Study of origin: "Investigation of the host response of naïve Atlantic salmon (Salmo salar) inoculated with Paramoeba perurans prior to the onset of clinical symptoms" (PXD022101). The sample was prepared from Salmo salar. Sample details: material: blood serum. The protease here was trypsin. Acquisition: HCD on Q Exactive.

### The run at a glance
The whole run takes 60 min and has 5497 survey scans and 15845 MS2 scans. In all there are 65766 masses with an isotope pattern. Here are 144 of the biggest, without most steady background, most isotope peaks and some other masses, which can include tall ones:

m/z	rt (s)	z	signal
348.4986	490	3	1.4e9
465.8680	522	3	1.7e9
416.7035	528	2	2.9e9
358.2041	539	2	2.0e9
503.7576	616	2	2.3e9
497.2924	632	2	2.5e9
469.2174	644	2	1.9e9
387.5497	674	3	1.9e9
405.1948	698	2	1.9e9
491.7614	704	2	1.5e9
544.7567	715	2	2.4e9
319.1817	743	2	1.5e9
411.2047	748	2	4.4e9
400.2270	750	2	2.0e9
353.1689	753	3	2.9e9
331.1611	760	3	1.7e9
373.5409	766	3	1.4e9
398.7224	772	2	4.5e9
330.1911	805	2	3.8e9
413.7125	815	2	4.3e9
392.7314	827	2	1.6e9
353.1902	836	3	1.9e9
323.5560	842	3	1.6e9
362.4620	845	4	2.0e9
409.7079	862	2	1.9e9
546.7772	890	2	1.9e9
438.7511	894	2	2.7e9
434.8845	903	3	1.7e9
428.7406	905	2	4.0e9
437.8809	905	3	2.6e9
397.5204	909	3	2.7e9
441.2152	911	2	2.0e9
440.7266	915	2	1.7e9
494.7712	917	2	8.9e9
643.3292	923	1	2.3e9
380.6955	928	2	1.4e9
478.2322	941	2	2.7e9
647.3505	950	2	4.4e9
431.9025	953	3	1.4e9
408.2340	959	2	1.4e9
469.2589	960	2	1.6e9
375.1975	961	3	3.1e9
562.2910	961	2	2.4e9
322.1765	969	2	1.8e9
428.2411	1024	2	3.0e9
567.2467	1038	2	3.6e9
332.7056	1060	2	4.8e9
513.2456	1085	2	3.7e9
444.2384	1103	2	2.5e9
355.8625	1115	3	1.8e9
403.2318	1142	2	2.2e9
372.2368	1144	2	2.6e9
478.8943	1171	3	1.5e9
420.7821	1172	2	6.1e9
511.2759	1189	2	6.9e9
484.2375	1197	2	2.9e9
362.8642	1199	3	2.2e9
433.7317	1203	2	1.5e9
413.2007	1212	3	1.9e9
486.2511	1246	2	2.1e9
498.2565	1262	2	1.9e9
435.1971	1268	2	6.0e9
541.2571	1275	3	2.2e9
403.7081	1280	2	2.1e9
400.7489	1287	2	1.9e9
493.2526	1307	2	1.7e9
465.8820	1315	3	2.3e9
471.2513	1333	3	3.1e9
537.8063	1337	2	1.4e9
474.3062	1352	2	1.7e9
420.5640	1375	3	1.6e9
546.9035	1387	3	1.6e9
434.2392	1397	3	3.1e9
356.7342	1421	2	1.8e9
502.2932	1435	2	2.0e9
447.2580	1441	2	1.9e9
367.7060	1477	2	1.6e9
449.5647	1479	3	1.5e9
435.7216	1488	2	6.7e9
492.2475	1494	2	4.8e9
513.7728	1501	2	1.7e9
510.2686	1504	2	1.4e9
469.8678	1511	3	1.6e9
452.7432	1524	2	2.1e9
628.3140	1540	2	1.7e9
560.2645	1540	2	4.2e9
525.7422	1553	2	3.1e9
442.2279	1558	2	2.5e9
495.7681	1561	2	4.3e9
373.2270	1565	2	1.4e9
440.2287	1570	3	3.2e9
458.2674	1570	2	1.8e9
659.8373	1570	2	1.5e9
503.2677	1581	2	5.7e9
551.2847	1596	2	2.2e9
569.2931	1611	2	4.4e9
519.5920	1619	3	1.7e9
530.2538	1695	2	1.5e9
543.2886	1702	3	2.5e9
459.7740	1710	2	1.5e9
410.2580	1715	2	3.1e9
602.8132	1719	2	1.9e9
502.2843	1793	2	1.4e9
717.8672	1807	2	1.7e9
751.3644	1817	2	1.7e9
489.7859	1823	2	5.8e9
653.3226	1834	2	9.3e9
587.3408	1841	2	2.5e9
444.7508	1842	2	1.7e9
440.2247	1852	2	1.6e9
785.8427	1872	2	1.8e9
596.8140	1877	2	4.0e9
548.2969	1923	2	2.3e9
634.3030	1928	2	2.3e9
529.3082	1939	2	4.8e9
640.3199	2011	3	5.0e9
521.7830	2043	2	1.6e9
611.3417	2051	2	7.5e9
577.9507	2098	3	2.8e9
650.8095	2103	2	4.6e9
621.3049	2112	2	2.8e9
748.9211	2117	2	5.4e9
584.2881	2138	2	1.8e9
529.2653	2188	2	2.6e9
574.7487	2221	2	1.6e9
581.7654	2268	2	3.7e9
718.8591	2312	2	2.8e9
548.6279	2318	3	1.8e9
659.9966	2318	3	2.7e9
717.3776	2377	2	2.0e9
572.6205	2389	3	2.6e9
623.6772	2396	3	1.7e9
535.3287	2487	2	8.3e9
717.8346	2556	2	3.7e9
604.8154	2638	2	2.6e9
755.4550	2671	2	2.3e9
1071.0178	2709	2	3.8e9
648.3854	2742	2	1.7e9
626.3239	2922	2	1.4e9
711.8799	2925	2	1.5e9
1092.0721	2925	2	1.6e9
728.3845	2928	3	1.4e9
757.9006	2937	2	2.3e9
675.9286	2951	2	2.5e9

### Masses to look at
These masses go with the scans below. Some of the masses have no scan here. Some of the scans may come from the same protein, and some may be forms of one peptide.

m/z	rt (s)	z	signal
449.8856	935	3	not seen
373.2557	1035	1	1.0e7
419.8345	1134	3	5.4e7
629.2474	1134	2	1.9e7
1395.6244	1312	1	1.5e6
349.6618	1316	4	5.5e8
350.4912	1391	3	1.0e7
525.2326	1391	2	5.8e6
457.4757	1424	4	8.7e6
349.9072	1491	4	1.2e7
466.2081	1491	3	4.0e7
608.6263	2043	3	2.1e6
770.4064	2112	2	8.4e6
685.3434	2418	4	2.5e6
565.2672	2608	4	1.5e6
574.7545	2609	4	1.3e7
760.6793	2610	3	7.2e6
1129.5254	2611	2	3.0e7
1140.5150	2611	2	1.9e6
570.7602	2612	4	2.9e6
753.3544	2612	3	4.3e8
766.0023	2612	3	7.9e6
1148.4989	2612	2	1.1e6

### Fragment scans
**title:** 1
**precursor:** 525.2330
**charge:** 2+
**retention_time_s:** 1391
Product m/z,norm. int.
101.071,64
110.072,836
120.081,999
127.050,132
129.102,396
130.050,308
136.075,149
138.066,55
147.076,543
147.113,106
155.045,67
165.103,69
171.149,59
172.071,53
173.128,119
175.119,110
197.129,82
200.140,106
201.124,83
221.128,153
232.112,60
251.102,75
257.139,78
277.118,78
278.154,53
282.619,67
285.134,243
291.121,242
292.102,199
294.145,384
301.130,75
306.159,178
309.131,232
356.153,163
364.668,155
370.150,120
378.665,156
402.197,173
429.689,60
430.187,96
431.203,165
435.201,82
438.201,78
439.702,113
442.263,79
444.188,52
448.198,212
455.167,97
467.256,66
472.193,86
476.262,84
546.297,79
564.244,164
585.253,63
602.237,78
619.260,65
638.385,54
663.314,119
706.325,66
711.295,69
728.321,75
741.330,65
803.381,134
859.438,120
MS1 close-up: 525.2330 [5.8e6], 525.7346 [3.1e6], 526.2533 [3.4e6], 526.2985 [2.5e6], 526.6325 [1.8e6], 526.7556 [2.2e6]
Suggested sequence: GNHYFHFQ, confident, 98%
From: Hemopexin (hpxa, A0A1S3PQV6)
Labelled peaks: 120.081 = imm F, 110.072 = imm H, 147.076 = y1, 294.145 = y2, 130.050 = y1-NH3, 285.134 = internal FH, 291.121 = b3-H2O, 309.131 = b3, 448.198 = internal HYF, 292.102 = b3-NH3, 431.203 = y3, 378.665 = b6^2, 136.075 = imm Y, 370.150 = b6-NH3^2, 439.702 = y6^2, 455.167 = b4-NH3, 472.193 = b4, 277.118 = y2-NH3, 257.139 = internal FH-CO, 602.237 = b5-NH3, 301.130 = b5-H2O^2, 155.045 = b2-NH3, 741.330 = y5, 619.260 = b5, 101.071 = imm Q, 585.253 = internal HYFH, 172.071 = b2

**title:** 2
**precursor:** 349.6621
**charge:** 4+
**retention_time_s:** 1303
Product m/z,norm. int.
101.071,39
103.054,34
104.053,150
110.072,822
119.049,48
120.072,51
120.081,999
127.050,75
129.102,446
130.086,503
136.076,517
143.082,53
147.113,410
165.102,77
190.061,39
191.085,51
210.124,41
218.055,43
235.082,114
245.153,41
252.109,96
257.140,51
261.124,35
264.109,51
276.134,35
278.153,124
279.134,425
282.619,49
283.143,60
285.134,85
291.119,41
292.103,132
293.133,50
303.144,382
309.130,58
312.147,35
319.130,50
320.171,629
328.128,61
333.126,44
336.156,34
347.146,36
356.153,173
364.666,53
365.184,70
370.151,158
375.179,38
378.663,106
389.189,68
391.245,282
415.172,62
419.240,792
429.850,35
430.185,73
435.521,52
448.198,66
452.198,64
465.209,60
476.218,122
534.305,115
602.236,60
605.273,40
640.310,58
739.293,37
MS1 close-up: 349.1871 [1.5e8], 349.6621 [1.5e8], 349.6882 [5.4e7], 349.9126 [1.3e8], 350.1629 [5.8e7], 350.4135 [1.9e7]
Against scan 1, the neutral mass is about 346.17 Da heavier. Recurring here: scan 1's b3 and b6^2. Shifted by that mass: scan 1's y2 to 640.310 (y5 here).
Suggested sequence: GNHYFHFQSMK, confident, 99%
From: Hemopexin (hpxa, A0A1S3PQV6)
Labelled peaks: 120.081 = imm F, 110.072 = imm H, 136.076 = imm Y, 130.086 = y1-NH3, 129.102 = y1-H2O, 147.113 = y1, 370.151 = b6-NH3^2, 104.053 = imm M, 292.103 = b3-NH3, 278.153 = y2, 476.218 = y4-NH3, 378.663 = b6^2, 252.109 = internal NH, 285.134 = internal FH, 365.184 = y3, 389.189 = y6^2, 448.198 = internal HYF, 452.198 = b7^2, 415.172 = internal NHY, 602.236 = b5-NH3, 640.310 = y5, 309.130 = b3, 257.140 = internal FH-CO, 291.119 = b3-H2O, 101.071 = imm Q, 739.293 = b6-NH3, 276.134 = internal FQ, 312.147 = y5-NH3^2, 261.124 = y2-NH3

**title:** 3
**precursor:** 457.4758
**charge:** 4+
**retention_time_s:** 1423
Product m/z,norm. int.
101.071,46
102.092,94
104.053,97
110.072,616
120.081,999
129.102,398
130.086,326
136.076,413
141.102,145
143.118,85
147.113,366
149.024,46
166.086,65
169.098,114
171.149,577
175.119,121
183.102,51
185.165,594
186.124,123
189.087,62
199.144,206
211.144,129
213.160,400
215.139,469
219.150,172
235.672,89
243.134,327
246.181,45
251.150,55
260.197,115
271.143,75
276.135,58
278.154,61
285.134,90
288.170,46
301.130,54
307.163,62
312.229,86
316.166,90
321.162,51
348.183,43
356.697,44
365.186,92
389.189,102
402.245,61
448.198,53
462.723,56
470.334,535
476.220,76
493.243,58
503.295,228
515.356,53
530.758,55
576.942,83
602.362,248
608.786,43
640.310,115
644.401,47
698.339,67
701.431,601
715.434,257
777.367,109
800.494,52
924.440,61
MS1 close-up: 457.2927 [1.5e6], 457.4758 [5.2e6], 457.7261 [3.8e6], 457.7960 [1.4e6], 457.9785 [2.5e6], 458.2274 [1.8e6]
Suggested sequence: VFK(+57.02)GNHYFHFQSMK, doubtful, 30% / VFKGNH(+57.02)YFHFQSMK, doubtful, 20% / (+57.02)-VFKGNHYFHFQSMK, doubtful, 15%
The site of the modification is ambiguous.
From: Hemopexin (hpxa, A0A1S3PQV6), if the peptide is right
Labelled peaks under the best match: 120.081 = imm F, 110.072 = imm H, 136.076 = imm Y, 129.102 = y1-H2O, 147.113 = y1, 130.086 = y1-NH3, 219.150 = a2, 640.310 = y5, 777.367 = y6, 389.189 = y6^2, 104.053 = imm M, 365.186 = y3, 476.220 = y4-NH3, 924.440 = y7, 278.154 = y2, 493.243 = y4, 462.723 = y7^2, 448.198 = internal HYF, 101.071 = imm Q

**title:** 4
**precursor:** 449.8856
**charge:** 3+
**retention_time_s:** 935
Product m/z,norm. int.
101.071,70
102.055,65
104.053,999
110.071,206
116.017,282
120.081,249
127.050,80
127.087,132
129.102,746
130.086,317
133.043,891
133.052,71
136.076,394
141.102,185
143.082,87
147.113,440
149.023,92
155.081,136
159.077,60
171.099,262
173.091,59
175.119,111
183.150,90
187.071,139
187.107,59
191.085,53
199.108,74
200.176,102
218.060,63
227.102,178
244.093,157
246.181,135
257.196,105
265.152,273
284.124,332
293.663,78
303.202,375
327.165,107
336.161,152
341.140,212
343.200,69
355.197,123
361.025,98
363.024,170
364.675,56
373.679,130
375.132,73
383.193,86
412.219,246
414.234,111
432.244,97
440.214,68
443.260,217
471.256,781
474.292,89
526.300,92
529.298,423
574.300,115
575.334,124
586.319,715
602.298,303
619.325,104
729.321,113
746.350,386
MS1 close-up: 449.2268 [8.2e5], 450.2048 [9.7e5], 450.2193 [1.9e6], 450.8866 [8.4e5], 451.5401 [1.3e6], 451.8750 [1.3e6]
Suggested sequence: KVDAGMC(+57.02)GPEGVK, confident, 99%
From: Hemopexin (hpxa, A0A1S3PQV6)
Labelled peaks: 104.053 = imm M, 133.043 = imm C(cam), 471.256 = b5, 129.102 = y1-H2O, 586.319 = y6, 147.113 = y1, 529.298 = y5, 746.350 = y7, 303.202 = y3, 284.124 = internal GPE, 130.086 = y1-NH3, 602.298 = b6, 265.152 = y5^2, 443.260 = a5, 227.102 = internal PE, 244.093 = internal DAG, 187.071 = internal DA, 155.081 = internal GP, 246.181 = y2, 127.087 = internal GP-CO, 373.679 = y7^2, 574.300 = a6, 729.321 = y7-NH3, 414.234 = b4, 200.176 = a2, 432.244 = y4, 383.193 = internal PEGV, 293.663 = y6^2, 199.108 = b4-NH3^2, 375.132 = internal DAGM, 343.200 = b3, 102.055 = imm E, 218.060 = internal C(+57.02)G, 159.077 = internal DA-CO, 364.675 = y7-H2O^2

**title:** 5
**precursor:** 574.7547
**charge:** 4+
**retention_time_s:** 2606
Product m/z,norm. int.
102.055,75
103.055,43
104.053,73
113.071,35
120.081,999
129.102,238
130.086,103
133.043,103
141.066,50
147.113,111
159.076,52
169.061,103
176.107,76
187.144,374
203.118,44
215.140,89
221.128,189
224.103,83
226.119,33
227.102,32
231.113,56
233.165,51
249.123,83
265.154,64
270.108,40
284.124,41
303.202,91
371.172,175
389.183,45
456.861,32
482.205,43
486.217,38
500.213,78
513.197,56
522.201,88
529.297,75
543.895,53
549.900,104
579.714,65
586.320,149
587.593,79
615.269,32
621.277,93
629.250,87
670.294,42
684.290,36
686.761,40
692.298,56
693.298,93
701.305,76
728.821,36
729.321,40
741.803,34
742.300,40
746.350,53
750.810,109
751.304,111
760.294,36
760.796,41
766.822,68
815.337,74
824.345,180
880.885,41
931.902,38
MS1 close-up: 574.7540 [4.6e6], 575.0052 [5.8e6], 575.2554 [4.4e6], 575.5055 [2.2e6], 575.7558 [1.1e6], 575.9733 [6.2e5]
Compared with scan 4, this peptide measures about 948.35 Da heavier. The peaks in common include that scan's y1, y3, y5, y5^2, y6 and y7.
Suggested sequence: EGTFTLFDKVDAGMC(+57.02)GPEGVK, carrying a calcium ion in place of two protons (+37.947 Da) at an undetermined site, fairly confident, 90%
From: Hemopexin (hpxa, A0A1S3PQV6)
Labelled peaks: 120.081 = imm F, 187.144 = internal TL-CO, 129.102 = y1-H2O, 221.128 = internal TF-CO, 824.345 = y15^2, 586.320 = y6, 147.113 = y1, 750.810 = y14^2, 549.900 = y15^3, 133.043 = imm C(cam), 130.086 = y1-NH3, 169.061 = b2-H2O, 693.298 = y13^2, 621.277 = y17^3, 303.202 = y3, 215.140 = internal TL, 629.250 = y12^2, 249.123 = internal TF, 587.593 = y16^3, 701.305 = b13-H2O^2, 102.055 = a1, 529.297 = y5, 815.337 = y15-H2O^2, 104.053 = imm M, 766.822 = b14-H2O^2, 579.714 = y11^2, 265.154 = y5^2, 231.113 = internal TF-H2O, 746.350 = y7, 159.076 = a2, 670.294 = y18^3, 880.885 = y16^2, 284.124 = internal GPE, 270.108 = b3-H2O, 742.300 = y14-NH3^2, 729.321 = y7-NH3, 684.290 = y13-H2O^2, 741.803 = y14-H2O^2, 227.102 = internal PE

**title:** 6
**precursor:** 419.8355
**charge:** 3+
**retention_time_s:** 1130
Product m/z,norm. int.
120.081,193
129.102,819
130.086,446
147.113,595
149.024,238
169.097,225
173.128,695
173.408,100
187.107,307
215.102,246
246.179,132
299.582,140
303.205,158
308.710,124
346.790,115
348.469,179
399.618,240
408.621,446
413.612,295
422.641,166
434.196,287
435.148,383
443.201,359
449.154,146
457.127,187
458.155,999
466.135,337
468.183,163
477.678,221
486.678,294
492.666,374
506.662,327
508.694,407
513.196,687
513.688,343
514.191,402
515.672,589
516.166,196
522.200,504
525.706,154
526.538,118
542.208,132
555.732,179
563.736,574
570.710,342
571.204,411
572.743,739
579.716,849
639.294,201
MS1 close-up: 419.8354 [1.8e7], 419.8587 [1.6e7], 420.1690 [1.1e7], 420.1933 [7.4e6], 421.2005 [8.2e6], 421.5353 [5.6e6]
Against scan 5, this peptide measures about 1038.51 Da lighter. Shared peaks include that scan's y1, y3 and y11^2.
Suggested sequence: VDAGMC(+57.02)GPEGVK with a calcium ion in place of two protons (+37.947 Da) (unlocalised), fairly confident, 90%
From: Hemopexin (hpxa, A0A1S3PQV6)
Labelled peaks: 579.716 = y11^2, 129.102 = y1-H2O, 513.196 = y10-H2O^2, 147.113 = y1, 522.200 = y10^2, 130.086 = y1-NH3, 571.204 = y11-NH3^2, 514.191 = y10-NH3^2 M+1, 513.688 = y10-NH3^2, 570.710 = y11-H2O^2, 187.107 = a2, 486.678 = y9^2, 215.102 = b2, 477.678 = y9-H2O^2, 348.469 = y10^3, 303.205 = y3, 246.179 = y2

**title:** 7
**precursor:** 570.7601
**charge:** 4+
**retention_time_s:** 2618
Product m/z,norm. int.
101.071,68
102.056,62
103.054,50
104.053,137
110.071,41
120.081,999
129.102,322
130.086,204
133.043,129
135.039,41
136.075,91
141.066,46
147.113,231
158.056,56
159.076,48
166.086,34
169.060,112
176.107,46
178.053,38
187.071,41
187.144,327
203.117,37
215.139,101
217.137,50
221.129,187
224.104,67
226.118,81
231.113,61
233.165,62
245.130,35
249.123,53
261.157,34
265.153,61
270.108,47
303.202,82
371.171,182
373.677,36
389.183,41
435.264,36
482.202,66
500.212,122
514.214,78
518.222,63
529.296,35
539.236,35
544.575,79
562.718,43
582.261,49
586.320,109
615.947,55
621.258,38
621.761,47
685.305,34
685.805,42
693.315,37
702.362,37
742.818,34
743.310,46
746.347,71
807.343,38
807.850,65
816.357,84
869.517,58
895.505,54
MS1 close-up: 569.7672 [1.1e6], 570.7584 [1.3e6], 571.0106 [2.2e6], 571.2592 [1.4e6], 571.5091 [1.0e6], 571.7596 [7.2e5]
Against scan 5, the neutral mass is about 15.98 Da lighter. Recurring here: that scan's y1, y3, y5, y5^2, y6 and y7. Moved by the same mass, divided by the ion's charge: that scan's y12^2 to 621.258, y13^2 to 685.305, y14^2 to 742.818, y15^2 to 816.357, y15^3 to 544.575.
Suggested sequence: EGTFTLFDKVDAGMC(+57.02)GPEGVK and a sodium ion in place of a proton (+21.982 Da), position not fixed by the fragments, fairly confident, 90%
From: Hemopexin (hpxa, A0A1S3PQV6)
Labelled peaks: 120.081 = imm F, 187.144 = internal TL-CO, 129.102 = y1-H2O, 147.113 = y1, 130.086 = y1-NH3, 221.129 = internal TF-CO, 104.053 = imm M, 133.043 = imm C(cam), 169.060 = b2-H2O, 586.320 = y6, 215.139 = internal TL, 816.357 = y15^2, 303.202 = y3, 544.575 = y15^3, 746.347 = y7, 807.850 = y15-NH3^2, 518.222 = b5-H2O, 102.056 = a1, 233.165 = internal LF-CO, 265.153 = y5^2, 231.113 = internal TF-H2O, 615.947 = y17^3, 249.123 = internal TF, 582.261 = y16^3, 159.076 = a2, 270.108 = b3-H2O, 621.761 = y12^2 M+1, 562.718 = y11-H2O^2, 685.805 = y13^2 M+1, 187.071 = b2, 807.343 = y15-H2O^2, 621.258 = y12^2, 693.315 = b13-H2O^2, 373.677 = y7^2, 529.296 = y5, 685.305 = y13^2, 742.818 = y14^2, 261.157 = internal LF

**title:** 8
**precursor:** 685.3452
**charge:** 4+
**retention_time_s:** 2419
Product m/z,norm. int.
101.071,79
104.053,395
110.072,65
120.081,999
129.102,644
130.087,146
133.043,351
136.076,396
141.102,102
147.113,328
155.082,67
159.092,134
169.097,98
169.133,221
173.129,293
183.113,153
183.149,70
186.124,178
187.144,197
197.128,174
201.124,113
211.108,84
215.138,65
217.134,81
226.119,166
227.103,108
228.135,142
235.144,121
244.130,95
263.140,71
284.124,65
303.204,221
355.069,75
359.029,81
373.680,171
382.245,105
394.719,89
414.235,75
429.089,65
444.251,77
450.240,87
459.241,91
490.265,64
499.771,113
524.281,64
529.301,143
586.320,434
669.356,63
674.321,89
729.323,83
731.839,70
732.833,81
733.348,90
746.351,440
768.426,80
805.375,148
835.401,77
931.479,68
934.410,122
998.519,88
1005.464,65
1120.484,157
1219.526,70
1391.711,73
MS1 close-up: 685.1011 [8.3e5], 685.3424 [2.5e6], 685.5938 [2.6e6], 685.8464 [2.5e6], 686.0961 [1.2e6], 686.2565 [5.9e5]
Compared with scan 4, the neutral mass is about 1390.72 Da heavier. The peaks in common include scan 4's y1, y3, y5, y6, y7 and y7^2.
Suggested sequence: VPVK(+57.02)EGTFTLFDKVDAGMC(+57.02)GPEGVK, leaning, 65%
From: Hemopexin (hpxa, A0A1S3PQV6), if the peptide is right
Labelled peaks: 120.081 = imm F, 129.102 = y1-H2O, 746.351 = y7, 586.320 = y6, 104.053 = imm M, 133.043 = imm C(cam), 147.113 = y1, 303.204 = y3, 169.133 = a2, 187.144 = internal TL-CO, 197.128 = b2, 373.680 = y7^2, 1120.484 = y11, 805.375 = y15^2, 130.087 = y1-NH3, 529.301 = y5, 934.410 = y9, 499.771 = b9-H2O^2, 227.103 = internal PE, 382.245 = internal PVK(+57.02), 244.130 = internal DK, 674.321 = y13^2, 998.519 = b9-H2O, 729.323 = y7-NH3, 768.426 = b7, 414.235 = y4-H2O, 1391.711 = b12, 1219.526 = y12, 731.839 = y14^2, 931.479 = b17^2, 155.082 = internal GP, 284.124 = internal GPE, 215.138 = internal TL, 1005.464 = y10, 490.265 = internal FDKV, 669.356 = internal PVK(+57.02)EGT

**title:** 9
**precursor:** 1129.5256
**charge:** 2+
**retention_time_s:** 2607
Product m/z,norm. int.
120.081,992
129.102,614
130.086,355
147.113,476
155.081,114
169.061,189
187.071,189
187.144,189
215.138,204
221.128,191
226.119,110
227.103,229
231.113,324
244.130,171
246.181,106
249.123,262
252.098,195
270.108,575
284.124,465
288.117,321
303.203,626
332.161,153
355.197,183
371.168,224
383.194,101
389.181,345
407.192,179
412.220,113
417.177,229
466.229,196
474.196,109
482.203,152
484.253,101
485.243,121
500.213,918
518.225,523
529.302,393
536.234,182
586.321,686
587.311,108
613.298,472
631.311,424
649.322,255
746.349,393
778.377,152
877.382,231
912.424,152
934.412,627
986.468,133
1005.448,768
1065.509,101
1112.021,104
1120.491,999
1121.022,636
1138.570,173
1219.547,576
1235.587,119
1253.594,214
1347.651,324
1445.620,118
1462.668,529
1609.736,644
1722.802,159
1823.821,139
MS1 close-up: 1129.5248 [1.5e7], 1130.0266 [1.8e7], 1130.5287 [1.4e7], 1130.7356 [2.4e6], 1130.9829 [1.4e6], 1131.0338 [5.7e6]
Relative to scan 7, this peptide measures about 21.97 Da lighter. Recurring here: scan 7's b2, y1, y3, y5, y6 and y7.
Suggested sequence: EGTFTLFDKVDAGMC(+57.02)GPEGVK, confident, 99%
From: Hemopexin (hpxa, A0A1S3PQV6)
Labelled peaks: 1120.491 = y11, 120.081 = imm F, 1005.448 = y10, 586.321 = y6, 1609.736 = y15, 1121.022 = p-NH3^2, 934.412 = y9, 303.203 = y3, 129.102 = y1-H2O, 1219.547 = y12, 270.108 = b3-H2O, 1462.668 = y14, 518.225 = b5-H2O, 147.113 = y1, 284.124 = internal GPE, 631.311 = b6-H2O, 746.349 = y7, 529.302 = y5, 130.086 = y1-NH3, 1347.651 = y13, 231.113 = internal TF-H2O, 288.117 = b3, 249.123 = internal TF, 649.322 = b6, 877.382 = y8, 417.177 = b4-H2O, 227.103 = internal PE, 1253.594 = b11, 215.138 = internal TL, 221.128 = internal TF-CO, 187.144 = internal TL-CO, 187.071 = b2, 169.061 = b2-H2O, 536.234 = b5, 407.192 = internal GTFT, 1138.570 = b10, 244.130 = internal DK, 1722.802 = y16, 912.424 = y17^2, 778.377 = b7-H2O, 1235.587 = b11-H2O, 1445.620 = y14-NH3, 155.081 = internal GP, 246.181 = y2, 383.194 = internal PEGV

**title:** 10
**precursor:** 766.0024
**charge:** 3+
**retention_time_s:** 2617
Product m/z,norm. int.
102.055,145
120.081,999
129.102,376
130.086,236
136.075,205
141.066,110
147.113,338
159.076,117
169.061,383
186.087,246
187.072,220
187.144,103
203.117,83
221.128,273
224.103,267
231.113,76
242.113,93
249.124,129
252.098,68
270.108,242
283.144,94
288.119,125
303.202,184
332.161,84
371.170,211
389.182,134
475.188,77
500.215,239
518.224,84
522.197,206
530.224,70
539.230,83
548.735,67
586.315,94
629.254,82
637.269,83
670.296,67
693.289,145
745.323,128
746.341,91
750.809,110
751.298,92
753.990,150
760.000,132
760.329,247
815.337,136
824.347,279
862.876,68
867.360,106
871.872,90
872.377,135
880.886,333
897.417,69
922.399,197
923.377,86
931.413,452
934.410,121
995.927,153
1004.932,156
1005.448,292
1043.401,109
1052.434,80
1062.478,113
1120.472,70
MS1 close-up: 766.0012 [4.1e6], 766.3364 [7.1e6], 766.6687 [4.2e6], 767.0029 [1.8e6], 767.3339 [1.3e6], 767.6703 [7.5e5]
Same neutral mass as scan 5, in a different charge state and at about the same time. A modification may sit on another residue here, which would move the fragments between the two sites. Recurring here: that scan's y1, y3, y6, y7, y14^2, y15^2, y16^2 and y18^3.
Suggested sequence: EGTFTLFDKVDAGMC(+57.02)GPEGVK, carrying a calcium ion in place of two protons (+37.947 Da) at an undetermined site, fairly confident, 90%
From: Hemopexin (hpxa, A0A1S3PQV6)
Labelled peaks: 120.081 = imm F, 931.413 = y17^2, 169.061 = b2-H2O, 129.102 = y1-H2O, 147.113 = y1, 880.886 = y16^2, 1005.448 = y10, 824.347 = y15^2, 221.128 = internal TF-CO, 760.329 = p-NH3^3, 270.108 = b3-H2O, 130.086 = y1-NH3, 187.072 = b2, 922.399 = y17-H2O^2, 303.202 = y3, 1004.932 = y18^2, 995.927 = y18-H2O^2, 102.055 = a1, 815.337 = y15-H2O^2, 872.377 = y16-NH3^2, 760.000 = p-H2O^3, 249.124 = internal TF, 288.119 = b3, 934.410 = y9, 159.076 = a2, 750.809 = y14^2, 586.315 = y6, 746.341 = y7, 871.872 = y16-H2O^2, 518.224 = b5-H2O, 539.230 = b9^2, 637.269 = b11-H2O^2, 231.113 = internal TF-H2O, 530.224 = b9-H2O^2, 1120.472 = y11, 670.296 = y18^3

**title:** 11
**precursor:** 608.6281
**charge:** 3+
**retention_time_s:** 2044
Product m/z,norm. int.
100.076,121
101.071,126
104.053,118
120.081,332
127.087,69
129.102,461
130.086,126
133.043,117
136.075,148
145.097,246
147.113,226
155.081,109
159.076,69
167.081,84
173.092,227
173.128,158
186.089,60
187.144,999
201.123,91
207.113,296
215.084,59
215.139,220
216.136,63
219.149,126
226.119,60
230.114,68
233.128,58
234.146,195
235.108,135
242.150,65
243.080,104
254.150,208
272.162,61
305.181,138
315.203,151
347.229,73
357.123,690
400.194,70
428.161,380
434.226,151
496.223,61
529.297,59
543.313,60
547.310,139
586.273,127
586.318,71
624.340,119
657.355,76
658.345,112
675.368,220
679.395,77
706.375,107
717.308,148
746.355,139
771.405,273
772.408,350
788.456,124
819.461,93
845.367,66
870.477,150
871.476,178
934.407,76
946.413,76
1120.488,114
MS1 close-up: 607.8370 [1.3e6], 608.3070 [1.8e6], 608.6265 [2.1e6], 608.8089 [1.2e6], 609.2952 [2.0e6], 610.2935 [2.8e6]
Compared with scan 9, this peptide measures about 434.17 Da lighter. Recurring here: that scan's y1, y5, y6, y7, y9 and y11.
Suggested sequence: TLFDKVDAGMC(+57.02)GPEGVK, fairly confident, 90%
From: Hemopexin (hpxa, A0A1S3PQV6)
Labelled peaks: 187.144 = a2, 129.102 = y1-H2O, 120.081 = imm F, 147.113 = y1, 215.139 = b2, 746.355 = y7, 130.086 = y1-NH3, 104.053 = imm M, 133.043 = imm C(cam), 1120.488 = y11, 934.407 = y9, 586.318 = y6, 529.297 = y5

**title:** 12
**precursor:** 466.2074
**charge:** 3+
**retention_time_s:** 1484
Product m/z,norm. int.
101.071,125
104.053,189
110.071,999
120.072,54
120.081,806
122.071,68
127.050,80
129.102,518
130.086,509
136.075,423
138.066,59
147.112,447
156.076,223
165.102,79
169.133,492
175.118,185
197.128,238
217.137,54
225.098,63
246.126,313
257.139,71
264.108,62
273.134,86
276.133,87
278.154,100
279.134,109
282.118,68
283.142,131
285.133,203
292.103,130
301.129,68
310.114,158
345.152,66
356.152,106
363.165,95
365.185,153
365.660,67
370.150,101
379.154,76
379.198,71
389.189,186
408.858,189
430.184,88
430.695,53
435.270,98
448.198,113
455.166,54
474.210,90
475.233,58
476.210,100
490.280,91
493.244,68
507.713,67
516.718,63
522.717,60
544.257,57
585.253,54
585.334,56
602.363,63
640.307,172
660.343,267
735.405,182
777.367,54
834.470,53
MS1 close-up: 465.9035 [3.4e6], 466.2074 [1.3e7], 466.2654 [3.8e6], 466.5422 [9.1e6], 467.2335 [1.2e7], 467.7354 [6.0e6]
Against scan 2, the neutral mass is about 0.98 Da heavier. Recurring here: that scan's y1, y2, y3, y5 and y6^2. Moved by the same mass, divided by the ion's charge: that scan's b3 to 310.114, b6^2 to 379.154.
Suggested sequence: GN(+0.98)HYFHFQSMK, fairly confident, 95%
From: Hemopexin (hpxa, A0A1S3PQV6)
Labelled peaks: 110.071 = imm H, 120.081 = imm F, 129.102 = y1-H2O, 130.086 = y1-NH3, 147.112 = y1, 136.075 = imm Y, 285.133 = internal FH, 104.053 = imm M, 408.858 = y9^3, 389.189 = y6^2, 640.307 = y5, 310.114 = b3, 365.185 = y3, 292.103 = b3-H2O, 101.071 = imm Q, 448.198 = internal HYF, 370.150 = b6-H2O^2, 476.210 = y4-NH3, 278.154 = y2, 363.165 = internal FQS, 276.133 = internal FQ, 273.134 = internal HY-CO, 379.154 = b6^2, 257.139 = internal FH-CO, 301.129 = internal HY, 493.244 = y4, 282.118 = a3, 507.713 = b8-H2O^2, 516.718 = b8^2, 475.233 = y4-H2O, 544.257 = y8^2, 455.166 = b4-H2O, 585.253 = internal HYFH, 777.367 = y6

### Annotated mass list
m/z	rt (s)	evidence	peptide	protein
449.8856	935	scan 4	KVDAGMC(+57.02)GPEGVK	hpxa
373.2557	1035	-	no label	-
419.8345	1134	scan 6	VDAGMC(+57.02)GPEGVK + a calcium ion in place of two protons (+37.947 Da) (site open)	hpxa
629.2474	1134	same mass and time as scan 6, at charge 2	VDAGMC(+57.02)GPEGVK plus a calcium ion in place of two protons (+37.947 Da), site not determined	hpxa
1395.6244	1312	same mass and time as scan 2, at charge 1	GNHYFHFQSMK	hpxa
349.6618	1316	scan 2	GNHYFHFQSMK	hpxa
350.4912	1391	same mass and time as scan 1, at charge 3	GNHYFHFQ	hpxa
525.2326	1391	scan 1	GNHYFHFQ	hpxa
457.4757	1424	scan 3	VFK(+57.02)GNHYFHFQSMK (only a guess)	hpxa, if the peptide is right
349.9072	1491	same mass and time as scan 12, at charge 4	GN(+0.98)HYFHFQSMK	hpxa
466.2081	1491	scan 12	GN(+0.98)HYFHFQSMK	hpxa
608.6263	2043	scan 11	TLFDKVDAGMC(+57.02)GPEGVK	hpxa
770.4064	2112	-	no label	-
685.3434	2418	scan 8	VPVK(+57.02)EGTFTLFDKVDAGMC(+57.02)GPEGVK (uncertain)	hpxa, if the peptide is right
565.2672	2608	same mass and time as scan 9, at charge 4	EGTFTLFDKVDAGMC(+57.02)GPEGVK	hpxa
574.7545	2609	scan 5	EGTFTLFDKVDAGMC(+57.02)GPEGVK and a calcium ion in place of two protons (+37.947 Da), position not fixed by the fragments	hpxa
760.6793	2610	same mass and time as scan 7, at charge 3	EGTFTLFDKVDAGMC(+57.02)GPEGVK and a sodium ion in place of a proton (+21.982 Da), position not fixed by the fragments	hpxa
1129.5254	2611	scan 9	EGTFTLFDKVDAGMC(+57.02)GPEGVK	hpxa
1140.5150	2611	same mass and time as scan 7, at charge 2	EGTFTLFDKVDAGMC(+57.02)GPEGVK plus a sodium ion in place of a proton (+21.982 Da), site not determined	hpxa
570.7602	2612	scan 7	EGTFTLFDKVDAGMC(+57.02)GPEGVK with a sodium ion in place of a proton (+21.982 Da) (unlocalised)	hpxa
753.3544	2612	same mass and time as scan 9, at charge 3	EGTFTLFDKVDAGMC(+57.02)GPEGVK	hpxa
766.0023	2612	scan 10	EGTFTLFDKVDAGMC(+57.02)GPEGVK, carrying a calcium ion in place of two protons (+37.947 Da) at an undetermined site	hpxa
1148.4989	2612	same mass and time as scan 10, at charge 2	EGTFTLFDKVDAGMC(+57.02)GPEGVK + a calcium ion in place of two protons (+37.947 Da) (site open)	hpxa

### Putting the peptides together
- Scans 1, 2, 4, 5, 6, 7, 9, 10, 11 and 12: 6 peptides of Hemopexin (hpxa, A0A1S3PQV6). These scans cover residues 391-411 and 415-425 of its 448 residues. Scans 3 and 8 may belong here too.